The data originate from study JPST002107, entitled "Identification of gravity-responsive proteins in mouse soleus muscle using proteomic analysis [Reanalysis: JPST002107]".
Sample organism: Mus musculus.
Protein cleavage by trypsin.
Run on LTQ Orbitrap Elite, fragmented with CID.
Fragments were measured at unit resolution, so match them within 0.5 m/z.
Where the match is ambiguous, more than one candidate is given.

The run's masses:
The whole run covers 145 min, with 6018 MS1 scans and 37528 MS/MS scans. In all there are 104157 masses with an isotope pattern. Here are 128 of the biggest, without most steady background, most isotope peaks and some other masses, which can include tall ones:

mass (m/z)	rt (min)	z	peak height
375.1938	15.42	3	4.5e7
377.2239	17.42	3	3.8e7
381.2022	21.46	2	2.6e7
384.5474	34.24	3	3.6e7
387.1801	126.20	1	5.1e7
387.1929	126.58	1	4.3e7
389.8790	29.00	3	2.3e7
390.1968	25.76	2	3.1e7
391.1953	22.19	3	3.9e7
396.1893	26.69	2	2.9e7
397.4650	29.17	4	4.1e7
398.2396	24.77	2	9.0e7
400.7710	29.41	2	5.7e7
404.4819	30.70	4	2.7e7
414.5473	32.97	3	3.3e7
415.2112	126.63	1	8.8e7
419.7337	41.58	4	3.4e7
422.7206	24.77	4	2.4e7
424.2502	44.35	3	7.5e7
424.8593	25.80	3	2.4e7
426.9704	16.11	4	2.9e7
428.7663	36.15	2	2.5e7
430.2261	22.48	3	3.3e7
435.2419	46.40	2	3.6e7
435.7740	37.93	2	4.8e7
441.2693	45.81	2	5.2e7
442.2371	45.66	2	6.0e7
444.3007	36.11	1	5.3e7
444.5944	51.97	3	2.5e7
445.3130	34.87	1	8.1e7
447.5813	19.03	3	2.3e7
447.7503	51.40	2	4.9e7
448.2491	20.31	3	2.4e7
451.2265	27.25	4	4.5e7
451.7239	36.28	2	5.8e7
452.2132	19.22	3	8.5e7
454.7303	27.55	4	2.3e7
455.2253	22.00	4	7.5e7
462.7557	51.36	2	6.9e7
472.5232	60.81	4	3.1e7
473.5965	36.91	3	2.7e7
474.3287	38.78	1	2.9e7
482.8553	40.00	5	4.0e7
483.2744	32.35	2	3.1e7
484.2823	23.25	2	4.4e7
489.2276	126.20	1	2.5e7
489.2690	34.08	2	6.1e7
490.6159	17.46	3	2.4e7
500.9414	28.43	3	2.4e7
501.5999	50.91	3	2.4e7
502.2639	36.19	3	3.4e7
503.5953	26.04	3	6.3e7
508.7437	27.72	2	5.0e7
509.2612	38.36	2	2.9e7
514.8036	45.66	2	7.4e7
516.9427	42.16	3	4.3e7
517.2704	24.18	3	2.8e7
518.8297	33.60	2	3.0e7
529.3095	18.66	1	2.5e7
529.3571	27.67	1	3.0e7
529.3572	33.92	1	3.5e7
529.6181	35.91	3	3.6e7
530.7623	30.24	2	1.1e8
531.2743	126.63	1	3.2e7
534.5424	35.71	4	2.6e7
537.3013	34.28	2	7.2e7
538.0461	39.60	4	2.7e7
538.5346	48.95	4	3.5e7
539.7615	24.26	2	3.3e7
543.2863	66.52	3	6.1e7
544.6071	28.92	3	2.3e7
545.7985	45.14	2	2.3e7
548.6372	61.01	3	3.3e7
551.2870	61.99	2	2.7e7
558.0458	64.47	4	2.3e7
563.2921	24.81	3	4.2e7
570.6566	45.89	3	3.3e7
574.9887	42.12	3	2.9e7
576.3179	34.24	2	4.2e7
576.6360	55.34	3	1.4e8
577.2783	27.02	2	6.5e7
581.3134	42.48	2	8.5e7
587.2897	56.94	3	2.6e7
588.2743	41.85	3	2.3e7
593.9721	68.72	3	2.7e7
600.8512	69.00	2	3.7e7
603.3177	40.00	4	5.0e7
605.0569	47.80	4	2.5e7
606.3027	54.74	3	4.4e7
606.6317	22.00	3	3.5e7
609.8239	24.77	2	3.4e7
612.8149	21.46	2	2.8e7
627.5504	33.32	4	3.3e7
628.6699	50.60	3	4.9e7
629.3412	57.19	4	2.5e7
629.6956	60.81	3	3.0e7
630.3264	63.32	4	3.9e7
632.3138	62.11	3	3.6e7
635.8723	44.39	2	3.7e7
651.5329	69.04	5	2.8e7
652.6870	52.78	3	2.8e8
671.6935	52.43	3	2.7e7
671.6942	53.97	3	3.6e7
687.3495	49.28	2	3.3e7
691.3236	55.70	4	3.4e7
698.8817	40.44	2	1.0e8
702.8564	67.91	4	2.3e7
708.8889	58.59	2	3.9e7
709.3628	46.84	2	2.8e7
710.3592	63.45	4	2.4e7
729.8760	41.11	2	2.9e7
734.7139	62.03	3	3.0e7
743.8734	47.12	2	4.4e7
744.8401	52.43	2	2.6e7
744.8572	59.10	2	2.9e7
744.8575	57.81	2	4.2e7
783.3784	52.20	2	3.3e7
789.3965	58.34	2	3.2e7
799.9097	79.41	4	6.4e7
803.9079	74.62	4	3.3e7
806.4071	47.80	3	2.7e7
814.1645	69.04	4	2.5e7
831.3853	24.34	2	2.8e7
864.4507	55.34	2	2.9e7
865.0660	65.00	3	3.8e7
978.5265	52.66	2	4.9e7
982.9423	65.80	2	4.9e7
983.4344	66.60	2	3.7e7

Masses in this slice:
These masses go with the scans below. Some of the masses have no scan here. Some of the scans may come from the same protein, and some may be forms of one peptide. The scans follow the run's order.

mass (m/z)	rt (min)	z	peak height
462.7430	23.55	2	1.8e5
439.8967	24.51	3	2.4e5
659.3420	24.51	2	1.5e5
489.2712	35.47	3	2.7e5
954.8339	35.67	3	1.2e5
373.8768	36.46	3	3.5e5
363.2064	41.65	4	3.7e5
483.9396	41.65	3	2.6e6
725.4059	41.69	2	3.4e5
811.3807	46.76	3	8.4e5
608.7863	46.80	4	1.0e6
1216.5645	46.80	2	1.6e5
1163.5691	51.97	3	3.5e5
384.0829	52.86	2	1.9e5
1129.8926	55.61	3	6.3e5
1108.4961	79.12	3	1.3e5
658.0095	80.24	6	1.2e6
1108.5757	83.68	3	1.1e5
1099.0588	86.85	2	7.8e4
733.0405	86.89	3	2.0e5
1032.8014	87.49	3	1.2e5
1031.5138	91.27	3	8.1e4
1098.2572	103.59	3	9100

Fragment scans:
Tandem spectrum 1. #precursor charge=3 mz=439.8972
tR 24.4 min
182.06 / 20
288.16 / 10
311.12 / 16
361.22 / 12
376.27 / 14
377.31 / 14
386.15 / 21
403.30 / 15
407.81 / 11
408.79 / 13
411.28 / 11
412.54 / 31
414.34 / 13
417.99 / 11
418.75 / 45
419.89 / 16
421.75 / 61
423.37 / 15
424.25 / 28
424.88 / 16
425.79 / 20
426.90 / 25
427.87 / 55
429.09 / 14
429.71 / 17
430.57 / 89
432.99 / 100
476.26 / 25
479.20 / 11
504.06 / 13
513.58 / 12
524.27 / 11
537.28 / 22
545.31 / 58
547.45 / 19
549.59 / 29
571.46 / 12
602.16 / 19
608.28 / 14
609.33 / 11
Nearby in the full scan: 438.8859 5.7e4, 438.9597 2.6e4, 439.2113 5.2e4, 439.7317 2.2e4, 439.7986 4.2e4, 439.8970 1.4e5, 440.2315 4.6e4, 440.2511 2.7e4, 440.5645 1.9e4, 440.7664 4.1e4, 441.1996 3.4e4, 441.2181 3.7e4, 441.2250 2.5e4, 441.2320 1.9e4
Ranked matches:
* SVREVAEADSVR, probability 90%
Peak annotations: y3 (361.22) | b7^2 (386.15) | b8^2 (421.75) | y4 (476.26) | b9^2 or y9-H2O^2 (479.20) | y5 (547.45) | b5 (571.46)

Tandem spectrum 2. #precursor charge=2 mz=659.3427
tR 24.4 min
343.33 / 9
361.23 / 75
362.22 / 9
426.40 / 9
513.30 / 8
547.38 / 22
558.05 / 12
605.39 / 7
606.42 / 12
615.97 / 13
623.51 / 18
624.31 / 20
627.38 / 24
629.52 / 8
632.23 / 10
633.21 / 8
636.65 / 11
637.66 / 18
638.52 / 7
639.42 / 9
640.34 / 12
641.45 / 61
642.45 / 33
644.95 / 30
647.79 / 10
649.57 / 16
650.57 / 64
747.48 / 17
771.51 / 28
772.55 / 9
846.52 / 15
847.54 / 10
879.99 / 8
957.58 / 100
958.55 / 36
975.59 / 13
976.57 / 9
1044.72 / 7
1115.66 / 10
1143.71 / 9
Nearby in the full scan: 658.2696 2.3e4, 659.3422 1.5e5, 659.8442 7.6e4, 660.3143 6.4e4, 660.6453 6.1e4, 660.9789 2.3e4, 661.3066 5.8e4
Ranked matches:
* SVREVAEADSVR, probability 99%
Peak annotations: b3 (343.33) | y3 (361.23) | y3 13C (362.22) | y5 (547.38) | y11^2 (615.97) | precursor-H2O^2 (650.57) | y7 (747.48) | b7 (771.51) | b7 13C (772.55) | y8 (846.52) | y8 13C (847.54) | b9 (957.58) | b9 13C (958.55) | y9 (975.59) | y9 13C (976.57) | b10 (1044.72) | a11 (1115.66) | b11 (1143.71)

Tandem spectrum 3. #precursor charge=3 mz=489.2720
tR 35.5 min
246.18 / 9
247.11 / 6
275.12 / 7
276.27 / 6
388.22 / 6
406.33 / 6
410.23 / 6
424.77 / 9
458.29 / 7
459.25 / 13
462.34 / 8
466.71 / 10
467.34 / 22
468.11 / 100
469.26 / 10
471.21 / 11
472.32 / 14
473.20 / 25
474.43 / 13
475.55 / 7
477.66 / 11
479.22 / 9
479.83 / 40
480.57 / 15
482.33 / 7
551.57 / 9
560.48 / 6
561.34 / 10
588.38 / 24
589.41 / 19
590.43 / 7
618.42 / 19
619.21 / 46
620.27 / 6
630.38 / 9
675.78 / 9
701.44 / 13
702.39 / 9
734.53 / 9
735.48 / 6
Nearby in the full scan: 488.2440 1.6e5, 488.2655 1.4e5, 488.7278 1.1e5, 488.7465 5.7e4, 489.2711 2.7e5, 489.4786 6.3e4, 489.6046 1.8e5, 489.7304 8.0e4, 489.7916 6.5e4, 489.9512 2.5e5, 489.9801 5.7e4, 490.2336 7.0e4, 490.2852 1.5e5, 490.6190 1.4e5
Ranked matches:
* RAPM(ox)FIFKPQSK, probability 90%
Peak annotations: y4 (459.25) | b4 (472.32) | b5 (619.21) | b5 13C (620.27) | y6 (734.53)

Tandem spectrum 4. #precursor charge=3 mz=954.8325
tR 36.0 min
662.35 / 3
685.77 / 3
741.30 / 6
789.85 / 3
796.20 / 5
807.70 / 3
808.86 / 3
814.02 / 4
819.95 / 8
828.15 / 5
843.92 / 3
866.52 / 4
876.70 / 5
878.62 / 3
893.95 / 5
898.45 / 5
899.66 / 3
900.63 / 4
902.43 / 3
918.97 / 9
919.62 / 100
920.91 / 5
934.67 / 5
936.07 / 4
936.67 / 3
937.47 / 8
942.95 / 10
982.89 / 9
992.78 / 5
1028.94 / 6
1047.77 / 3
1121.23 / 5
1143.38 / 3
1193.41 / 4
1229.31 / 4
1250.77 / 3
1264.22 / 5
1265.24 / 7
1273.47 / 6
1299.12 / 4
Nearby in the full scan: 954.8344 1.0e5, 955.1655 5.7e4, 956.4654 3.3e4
Ranked matches:
* LQRLEEEHRAALAHSEIATTQAASTK isolated at M+1, probability 45%
* LQRLEEEHR(cit)AALAHSEIATTQAASTK, probability 10%
Peak annotations (first sequence): b7 (898.45) | b16^2 (936.07) | y19^2 (982.89) | b23^2 (1264.22)

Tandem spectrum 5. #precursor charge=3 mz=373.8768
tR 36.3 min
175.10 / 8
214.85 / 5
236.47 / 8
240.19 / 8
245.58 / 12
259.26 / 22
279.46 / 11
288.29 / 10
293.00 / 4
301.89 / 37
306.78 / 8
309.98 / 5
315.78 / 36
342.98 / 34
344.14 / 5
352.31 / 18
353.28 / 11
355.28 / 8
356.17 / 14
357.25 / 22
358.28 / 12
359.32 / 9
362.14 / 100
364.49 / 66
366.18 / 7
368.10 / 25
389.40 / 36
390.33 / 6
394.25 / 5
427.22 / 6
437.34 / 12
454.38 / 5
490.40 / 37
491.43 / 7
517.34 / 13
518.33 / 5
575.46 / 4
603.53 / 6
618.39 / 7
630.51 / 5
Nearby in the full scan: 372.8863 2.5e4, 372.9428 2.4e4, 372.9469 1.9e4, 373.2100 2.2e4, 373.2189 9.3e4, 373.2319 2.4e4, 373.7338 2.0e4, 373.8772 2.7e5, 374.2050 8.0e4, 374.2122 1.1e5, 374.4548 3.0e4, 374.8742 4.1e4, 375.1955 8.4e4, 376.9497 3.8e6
Ranked matches:
* EMQIKTTLR, probability 95%
Peak annotations: y1 (175.10) | y4^2 (245.58) | y2 (288.29) | b5-H2O^2 (306.78) | y5^2 (309.98) | b5^2 (315.78) | b6-H2O^2 or y6-H2O^2 (357.25) | precursor-H2O^3 (368.10) | y3 (389.40) | y3 13C (390.33) | y4 (490.40) | y4 13C (491.43) | y5 (618.39) | b5 (630.51)

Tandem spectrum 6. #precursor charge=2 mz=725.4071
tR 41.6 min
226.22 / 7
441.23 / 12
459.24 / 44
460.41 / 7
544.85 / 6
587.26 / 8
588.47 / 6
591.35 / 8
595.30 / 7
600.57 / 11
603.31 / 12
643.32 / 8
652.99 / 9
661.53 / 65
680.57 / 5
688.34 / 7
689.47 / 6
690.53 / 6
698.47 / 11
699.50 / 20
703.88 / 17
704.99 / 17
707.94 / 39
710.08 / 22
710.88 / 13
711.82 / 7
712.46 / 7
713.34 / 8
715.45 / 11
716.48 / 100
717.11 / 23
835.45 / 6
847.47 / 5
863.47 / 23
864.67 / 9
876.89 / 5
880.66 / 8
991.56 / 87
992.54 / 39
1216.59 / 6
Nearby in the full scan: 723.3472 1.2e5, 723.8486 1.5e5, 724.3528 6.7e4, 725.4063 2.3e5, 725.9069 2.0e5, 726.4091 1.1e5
Ranked matches:
* RAPMFIFKPQSK, probability 99%
Peak annotations: y4-H2O (441.23) | y4 (459.24) | y4 13C (460.41) | b9^2 (544.85) | y5 (587.26) | b5 (603.31) | a6 (688.34) | b6-H2O (698.47) | b6-NH3 (699.50) | a7 (835.45) | y7 (847.47) | b7 (863.47) | b8 (991.56) | b8 13C (992.54) | b10 (1216.59)

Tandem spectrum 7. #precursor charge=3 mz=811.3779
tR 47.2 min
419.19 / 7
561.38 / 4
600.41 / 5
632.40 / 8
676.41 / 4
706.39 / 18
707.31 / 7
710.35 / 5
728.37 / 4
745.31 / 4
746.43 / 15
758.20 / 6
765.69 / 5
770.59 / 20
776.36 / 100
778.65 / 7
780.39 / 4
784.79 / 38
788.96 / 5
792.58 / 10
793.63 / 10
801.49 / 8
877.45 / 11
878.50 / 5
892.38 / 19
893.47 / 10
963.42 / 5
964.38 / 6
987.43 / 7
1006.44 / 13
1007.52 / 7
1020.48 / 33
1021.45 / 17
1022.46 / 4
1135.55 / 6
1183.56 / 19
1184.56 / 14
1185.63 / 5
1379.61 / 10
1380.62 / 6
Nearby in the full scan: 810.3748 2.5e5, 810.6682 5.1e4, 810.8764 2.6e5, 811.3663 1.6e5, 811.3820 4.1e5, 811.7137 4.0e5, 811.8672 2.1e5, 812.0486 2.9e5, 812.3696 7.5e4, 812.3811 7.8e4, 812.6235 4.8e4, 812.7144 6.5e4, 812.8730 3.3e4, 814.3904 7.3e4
Ranked matches:
* GIFSDVSASVC(cam)NSSKVDC(cam)EIEK isolated at M+1, probability 90%
Peak annotations: y18^3 (676.41) | b7 or b14^2 (706.39) | b15^2 (770.59) | y6-NH3 (776.36) | y13^2 (784.79) | b17^2 (877.45) | y7 (892.38) | y7 13C (893.47) | b10 (963.42) | y8 (1020.48) | y8 13C (1021.45)

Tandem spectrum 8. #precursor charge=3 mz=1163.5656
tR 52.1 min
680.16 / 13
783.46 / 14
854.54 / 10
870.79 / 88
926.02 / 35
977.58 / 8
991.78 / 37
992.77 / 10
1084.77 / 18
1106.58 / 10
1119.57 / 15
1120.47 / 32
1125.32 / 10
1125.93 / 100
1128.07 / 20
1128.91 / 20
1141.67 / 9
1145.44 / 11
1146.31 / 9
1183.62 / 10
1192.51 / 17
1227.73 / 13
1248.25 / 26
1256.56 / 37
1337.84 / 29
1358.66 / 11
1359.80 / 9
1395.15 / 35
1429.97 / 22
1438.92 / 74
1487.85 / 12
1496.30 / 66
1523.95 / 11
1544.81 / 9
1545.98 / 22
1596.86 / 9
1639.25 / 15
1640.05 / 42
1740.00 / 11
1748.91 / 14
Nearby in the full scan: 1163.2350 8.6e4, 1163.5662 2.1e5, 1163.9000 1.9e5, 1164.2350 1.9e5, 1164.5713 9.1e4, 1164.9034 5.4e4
Ranked matches:
* IPSTVDSNYQQSSVNQPVN(deam)AMSSQAANARPTPK, probability 55%
* IPSTVDSNYQQ(deam)SSVNQPVNAMSSQAANARPTPK, probability 10%
* IPSTVDSNYQ(deam)QSSVNQPVNAMSSQAANARPTPK, probability 10%
* IPSTVDSNYQQSSVNQPVNAMSSQ(deam)AANARPTPK, probability 5%
The doubt is over which residue is modified.
Peak annotations (first sequence): y13^2 (680.16) | y7 (783.46) | y8 (854.54) | y17^2 (870.79) | b9 (977.58) | y19^2 (991.78) | y32^3 (1125.93) | y22^2 (1128.91) | y23-H2O^2 (1183.62) | y23^2 (1192.51) | y12 (1227.73) | y24^2 (1256.56) | y13 (1358.66) | y13 13C (1359.80) | y26^2 (1395.15) | y14 or y27-H2O^2 (1429.97) | y27^2 (1438.92) | y28^2 (1496.30) | y15 (1544.81) | y29^2 (1545.98) | y31^2 (1640.05) | b16 (1748.91)

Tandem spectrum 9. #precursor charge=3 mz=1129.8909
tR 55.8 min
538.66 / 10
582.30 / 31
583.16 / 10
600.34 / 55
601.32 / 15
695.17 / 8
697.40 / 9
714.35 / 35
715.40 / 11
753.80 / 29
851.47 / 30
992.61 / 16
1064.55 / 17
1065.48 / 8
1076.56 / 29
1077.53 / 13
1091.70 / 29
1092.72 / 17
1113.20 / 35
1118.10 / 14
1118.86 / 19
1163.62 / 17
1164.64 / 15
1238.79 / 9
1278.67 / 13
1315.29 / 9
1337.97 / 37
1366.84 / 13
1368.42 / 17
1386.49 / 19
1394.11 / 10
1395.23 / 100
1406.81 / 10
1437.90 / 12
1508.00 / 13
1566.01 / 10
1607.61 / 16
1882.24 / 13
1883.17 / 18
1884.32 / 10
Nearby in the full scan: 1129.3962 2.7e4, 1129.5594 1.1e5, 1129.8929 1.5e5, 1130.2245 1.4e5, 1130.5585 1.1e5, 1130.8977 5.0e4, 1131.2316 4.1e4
Ranked matches:
* RLLGPQNAAAVFQAQNSDVQDSPQHNPEQAR isolated at M+1, probability 30%
Peak annotations: y10^2 (582.30) | y5 (600.34) | y5 13C (601.32) | y6-NH3 (697.40) | y6 (714.35) | y6 13C (715.40) | y7 (851.47) | b10 (992.61) | y9 (1076.56) | y9 13C (1077.53) | b11 (1091.70) | b11 13C (1092.72) | y10 (1163.62) | y10 13C (1164.64) | b12 (1238.79) | y11 (1278.67) | b13 (1366.84) | b26^2 (1394.11) | y12 (1406.81) | b14 (1437.90) | b15 (1566.01)

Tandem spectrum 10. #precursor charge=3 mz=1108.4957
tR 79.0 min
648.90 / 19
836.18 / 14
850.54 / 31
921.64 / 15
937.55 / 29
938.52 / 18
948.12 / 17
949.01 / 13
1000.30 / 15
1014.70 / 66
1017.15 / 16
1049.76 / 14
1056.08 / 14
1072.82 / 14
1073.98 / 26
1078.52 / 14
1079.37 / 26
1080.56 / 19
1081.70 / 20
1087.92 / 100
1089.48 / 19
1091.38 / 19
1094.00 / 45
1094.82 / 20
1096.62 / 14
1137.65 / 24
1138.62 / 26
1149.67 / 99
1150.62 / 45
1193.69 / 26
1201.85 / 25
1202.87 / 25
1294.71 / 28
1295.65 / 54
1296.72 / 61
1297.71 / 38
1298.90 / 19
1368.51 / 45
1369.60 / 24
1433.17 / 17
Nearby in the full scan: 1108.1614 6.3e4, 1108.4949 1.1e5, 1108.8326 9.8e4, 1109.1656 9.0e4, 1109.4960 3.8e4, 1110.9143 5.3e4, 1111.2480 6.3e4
Ranked matches:
* EAEEEFWQNQHPQPYIFPDSPGGTSFER isolated at M+1, probability 35%
* EAEEEFWQN(deam)QHPQPYIFPDSPGGTSFER, probability 25%
* EAEEEFWQ(deam)NQHPQPYIFPDSPGGTSFER, probability 15%
* EAEEEFWQNQHPQ(deam)PYIFPDSPGGTSFER, probability 10%
Peak annotations (first sequence): y12^2 (648.90) | y8 (850.54) | b7 (921.64) | y9 (937.55) | y9 13C (938.52) | y17^2 (948.12) | b17^2 (1087.92) | y20^2 (1137.65) | y11 (1149.67) | y11 13C (1150.62) | b19^2 (1193.69) | y21^2 (1201.85) | y22^2 (1294.71) | y12 (1296.72) | y12 13C (1297.71) | y23^2 (1368.51)

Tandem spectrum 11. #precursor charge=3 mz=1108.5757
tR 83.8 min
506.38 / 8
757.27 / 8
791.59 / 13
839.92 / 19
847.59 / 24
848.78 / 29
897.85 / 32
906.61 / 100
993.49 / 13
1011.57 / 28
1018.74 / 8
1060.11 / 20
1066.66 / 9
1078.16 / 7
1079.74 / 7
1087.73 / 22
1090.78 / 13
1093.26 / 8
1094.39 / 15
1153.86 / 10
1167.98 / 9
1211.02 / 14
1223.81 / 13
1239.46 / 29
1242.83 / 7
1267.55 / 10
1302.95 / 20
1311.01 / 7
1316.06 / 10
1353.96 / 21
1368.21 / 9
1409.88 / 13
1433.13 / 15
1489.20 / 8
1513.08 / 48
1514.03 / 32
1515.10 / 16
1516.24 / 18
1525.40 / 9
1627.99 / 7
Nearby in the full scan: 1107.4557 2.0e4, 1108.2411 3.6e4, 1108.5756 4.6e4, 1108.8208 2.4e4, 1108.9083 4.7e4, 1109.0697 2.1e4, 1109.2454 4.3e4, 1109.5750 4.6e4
Ranked matches:
* HRPDLIDYSKLN(deam)KDDPIGNINLAMEIAEK, probability 80%
Peak annotations: b4 (506.38) | y14^2 (757.27) | y7 (791.59) | b7 (847.59) | b15-H2O^2 (897.85) | b15^2 (906.61) | y9 (1018.74) | b28^3 (1060.11) | b9-H2O (1079.74) | b20^2 (1153.86) | b21^2 (1211.02) | y22^2 (1239.46) | b22^2 (1267.55) | y12 or b23^2 (1302.95) | a11 (1311.01) | b24^2 (1368.21) | y25^2 (1409.88) | b25^2 (1433.13) | b26^2 (1489.20) | y14 (1513.08) | y14 13C (1514.03) | y27^2 or b27-H2O^2 (1516.24) | y15 (1627.99)

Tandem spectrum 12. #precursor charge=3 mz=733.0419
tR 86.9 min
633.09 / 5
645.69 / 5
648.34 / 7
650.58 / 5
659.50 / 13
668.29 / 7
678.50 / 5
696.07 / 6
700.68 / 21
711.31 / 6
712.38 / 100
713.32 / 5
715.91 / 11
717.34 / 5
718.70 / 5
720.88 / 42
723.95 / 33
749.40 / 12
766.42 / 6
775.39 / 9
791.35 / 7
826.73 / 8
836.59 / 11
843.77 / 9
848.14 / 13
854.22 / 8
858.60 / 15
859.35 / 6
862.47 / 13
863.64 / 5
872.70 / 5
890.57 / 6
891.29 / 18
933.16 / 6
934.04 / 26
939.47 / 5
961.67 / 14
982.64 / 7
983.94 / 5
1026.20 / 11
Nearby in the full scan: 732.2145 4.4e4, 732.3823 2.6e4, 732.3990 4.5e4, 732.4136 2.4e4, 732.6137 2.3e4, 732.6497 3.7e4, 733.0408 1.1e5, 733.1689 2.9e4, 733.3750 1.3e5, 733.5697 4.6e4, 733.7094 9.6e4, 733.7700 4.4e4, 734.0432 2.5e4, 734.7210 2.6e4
Ranked matches:
* GVYEKVGEATETALTC(cam)LVEK, probability 90%
Peak annotations: y5 (648.34) | b14-H2O^2 (715.91) | y13-H2O^2 (723.95) | y6 (749.40) | b15^2 (775.39) | y7 or b8 (862.47) | y17^2 (939.47) | b18^2 (961.67) | b19^2 (1026.20)

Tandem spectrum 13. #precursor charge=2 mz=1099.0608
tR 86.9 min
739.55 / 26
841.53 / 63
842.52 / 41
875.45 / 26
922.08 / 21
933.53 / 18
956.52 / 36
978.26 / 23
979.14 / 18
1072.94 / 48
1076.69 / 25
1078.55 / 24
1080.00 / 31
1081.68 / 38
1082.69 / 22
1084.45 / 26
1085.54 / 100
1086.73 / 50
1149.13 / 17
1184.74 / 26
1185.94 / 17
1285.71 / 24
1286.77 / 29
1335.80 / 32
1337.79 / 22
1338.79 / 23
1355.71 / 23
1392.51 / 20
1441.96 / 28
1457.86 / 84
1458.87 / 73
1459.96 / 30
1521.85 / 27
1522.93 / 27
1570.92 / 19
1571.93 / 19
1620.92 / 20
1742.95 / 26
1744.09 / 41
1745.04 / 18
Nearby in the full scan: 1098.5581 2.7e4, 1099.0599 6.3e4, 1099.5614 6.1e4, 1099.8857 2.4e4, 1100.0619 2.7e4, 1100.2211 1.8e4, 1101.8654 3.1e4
Ranked matches:
* QILVGDIGDTVEDPYTSFVK isolated at M+1, probability 90%
Peak annotations: b7 (739.55) | y7 (841.53) | y7 13C (842.52) | y8 (956.52) | y18^2 (978.26) | y9 (1085.54) | y9 13C (1086.73) | y10 (1184.74) | y10 13C (1185.94) | y11 (1285.71) | b13-H2O (1337.79) | b13-NH3 (1338.79) | b13 (1355.71) | y13 (1457.86) | y13 13C (1458.87) | y14 (1570.92) | y14 13C (1571.93) | y16 (1742.95)

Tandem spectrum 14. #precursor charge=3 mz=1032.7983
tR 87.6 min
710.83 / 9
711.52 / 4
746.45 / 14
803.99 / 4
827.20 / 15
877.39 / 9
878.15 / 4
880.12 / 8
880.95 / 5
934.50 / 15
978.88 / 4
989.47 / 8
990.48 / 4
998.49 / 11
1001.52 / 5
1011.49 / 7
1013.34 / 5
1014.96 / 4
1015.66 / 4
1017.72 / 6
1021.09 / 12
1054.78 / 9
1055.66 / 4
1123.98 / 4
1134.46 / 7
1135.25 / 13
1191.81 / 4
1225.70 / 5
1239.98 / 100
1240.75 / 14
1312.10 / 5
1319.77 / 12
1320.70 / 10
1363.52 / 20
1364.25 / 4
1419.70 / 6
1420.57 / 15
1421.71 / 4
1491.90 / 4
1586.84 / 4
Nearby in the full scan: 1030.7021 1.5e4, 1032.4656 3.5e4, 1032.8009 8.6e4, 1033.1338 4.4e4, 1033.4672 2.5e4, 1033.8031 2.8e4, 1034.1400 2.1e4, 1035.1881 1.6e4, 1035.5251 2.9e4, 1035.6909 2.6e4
Ranked matches:
* QELSC(cam)PLC(cam)LQ(deam)LFDAPVTAEC(cam)GHSFC(cam)R, probability 45%
* Q(deam)ELSC(cam)PLC(cam)LQLFDAPVTAEC(cam)GHSFC(cam)R, probability 35%
* QELSC(cam)PLC(cam)LQLFDAPVTAEC(cam)GHSFC(cam)R isolated at M+1, probability 5%
Peak annotations (first sequence): y12^2 (710.83) | y13^2 (746.45) | y21^3 (827.20) | y15^2 (877.39) | y17-H2O^2 (989.47) | y17^2 (998.49) | y18^2 (1054.78) | y19^2 (1135.25) | y20^2 (1191.81) | y21^2 (1239.98) | y23^2 (1363.52) | y12 (1420.57) | y12 13C (1421.71)

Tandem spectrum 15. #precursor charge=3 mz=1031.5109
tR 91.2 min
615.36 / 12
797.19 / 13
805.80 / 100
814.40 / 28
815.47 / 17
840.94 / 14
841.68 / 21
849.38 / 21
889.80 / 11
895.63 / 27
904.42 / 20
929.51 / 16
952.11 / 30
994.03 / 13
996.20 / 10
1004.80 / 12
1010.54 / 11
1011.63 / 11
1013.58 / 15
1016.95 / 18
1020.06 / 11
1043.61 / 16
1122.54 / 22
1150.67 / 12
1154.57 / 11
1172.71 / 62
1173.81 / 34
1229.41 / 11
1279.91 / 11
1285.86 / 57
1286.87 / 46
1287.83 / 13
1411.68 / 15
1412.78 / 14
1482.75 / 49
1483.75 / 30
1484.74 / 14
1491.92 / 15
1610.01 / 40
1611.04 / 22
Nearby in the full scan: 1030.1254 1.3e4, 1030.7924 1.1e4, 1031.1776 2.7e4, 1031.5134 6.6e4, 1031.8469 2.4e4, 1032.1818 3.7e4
Ranked matches:
* YGKDATNVGDEGGFAPN(deam)ILENNEALELLK, probability 60%
* YGKDATNVGDEGGFAPNILENNEALELLK isolated at M+1, probability 10%
Peak annotations (first sequence): y5 (615.36) | y14-H2O^2 (797.19) | y14^2 (805.80) | y15^2 (841.68) | b8 (849.38) | b18-H2O^2 (895.63) | b18^2 (904.42) | y8 (929.51) | b19-H2O^2 (952.11) | y9 (1043.61) | y21^2 or a11 (1122.54) | b11 (1150.67) | y10-H2O (1154.57) | y10 (1172.71) | y10 13C (1173.81) | y23^2 (1229.41) | y24^2 (1279.91) | y11 (1285.86) | y11 13C (1286.87) | b14 (1411.68) | b14 13C (1412.78) | b15 (1482.75) | b15 13C (1483.75)

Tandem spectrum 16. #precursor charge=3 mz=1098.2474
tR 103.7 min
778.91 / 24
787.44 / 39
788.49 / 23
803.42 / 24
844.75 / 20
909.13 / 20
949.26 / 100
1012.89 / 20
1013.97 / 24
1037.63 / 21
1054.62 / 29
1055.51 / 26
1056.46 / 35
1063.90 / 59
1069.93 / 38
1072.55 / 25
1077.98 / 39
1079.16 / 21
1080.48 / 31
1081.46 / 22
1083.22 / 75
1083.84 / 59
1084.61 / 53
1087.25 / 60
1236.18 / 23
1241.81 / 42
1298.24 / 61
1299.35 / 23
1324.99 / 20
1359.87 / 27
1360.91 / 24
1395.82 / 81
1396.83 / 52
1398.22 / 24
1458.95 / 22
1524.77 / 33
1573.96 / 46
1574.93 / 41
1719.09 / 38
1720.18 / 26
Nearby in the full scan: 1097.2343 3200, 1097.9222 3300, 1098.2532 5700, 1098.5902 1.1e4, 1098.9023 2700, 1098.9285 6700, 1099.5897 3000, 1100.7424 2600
Ranked matches:
* VAEEVADGGVGGILQ(deam)PLIPLESGSSLTQTLNAR, probability 30%
* VAEEVADGGVGGILQPLIPLESGSSLTQTLNAR isolated at M+1, probability 10%
* VAEEVADGGVGGILQPLIPLESGSSLTQTLN(deam)AR, probability 5%
Peak annotations (first sequence): y15^2 (787.44) | y7 (803.42) | b19^2 (909.13) | y18^2 (949.26) | y19^2 (1013.97) | y20^2 (1069.93) | y10-H2O (1072.55) | b31^2 (1524.77) | y15 (1573.96) | y15 13C (1574.93)

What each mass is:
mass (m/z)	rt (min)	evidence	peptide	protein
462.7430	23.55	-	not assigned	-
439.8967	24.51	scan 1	SVREVAEADSVR	Plec
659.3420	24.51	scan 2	SVREVAEADSVR	Plec
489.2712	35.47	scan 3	RAPM(ox)FIFKPQSK	Myot
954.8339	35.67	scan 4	LQRLEEEHRAALAHSEIATTQAASTK isolated at M+1 (only a guess)	Plec, if the peptide is right
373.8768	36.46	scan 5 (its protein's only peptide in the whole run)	EMQIKTTLR	Pol (or a close relative) (rests on one peptide)
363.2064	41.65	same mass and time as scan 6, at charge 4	RAPMFIFKPQSK	Myot
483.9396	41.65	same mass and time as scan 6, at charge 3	RAPMFIFKPQSK	Myot
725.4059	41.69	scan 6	RAPMFIFKPQSK	Myot
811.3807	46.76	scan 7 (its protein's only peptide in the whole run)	GIFSDVSASVC(cam)NSSKVDC(cam)EIEK isolated at M+1	Col6a6 (rests on one peptide)
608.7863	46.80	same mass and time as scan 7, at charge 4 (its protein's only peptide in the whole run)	GIFSDVSASVC(cam)NSSKVDC(cam)EIEK isolated at M+1	Col6a6 (rests on one peptide)
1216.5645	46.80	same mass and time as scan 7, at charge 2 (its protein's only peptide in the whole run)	GIFSDVSASVC(cam)NSSKVDC(cam)EIEK isolated at M+1	Col6a6 (rests on one peptide)
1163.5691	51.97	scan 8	IPSTVDSNYQQSSVNQPVN(deam)AMSSQAANARPTPK (uncertain)	Myot, if the peptide is right
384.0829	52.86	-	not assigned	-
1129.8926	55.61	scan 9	RLLGPQNAAAVFQAQNSDVQDSPQHNPEQAR isolated at M+1 (only a guess)	Myot, if the peptide is right
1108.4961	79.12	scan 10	EAEEEFWQNQHPQPYIFPDSPGGTSFER isolated at M+1 (modification uncertain)	Ndufb9
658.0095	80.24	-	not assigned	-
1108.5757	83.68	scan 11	HRPDLIDYSKLN(deam)KDDPIGNINLAMEIAEK (uncertain)	Actn2, if the peptide is right
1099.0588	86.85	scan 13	QILVGDIGDTVEDPYTSFVK isolated at M+1	Cfl2
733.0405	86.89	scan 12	GVYEKVGEATETALTC(cam)LVEK	Atp2a2 (or a close relative)
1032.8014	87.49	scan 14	QELSC(cam)PLC(cam)LQ(deam)LFDAPVTAEC(cam)GHSFC(cam)R (modification uncertain)	Trim72
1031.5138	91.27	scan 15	YGKDATNVGDEGGFAPN(deam)ILENNEALELLK (uncertain)	Eno3, if the peptide is right
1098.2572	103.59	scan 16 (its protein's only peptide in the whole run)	VAEEVADGGVGGILQ(deam)PLIPLESGSSLTQTLNAR (only a guess)	Map4, if the peptide is right (rests on one peptide)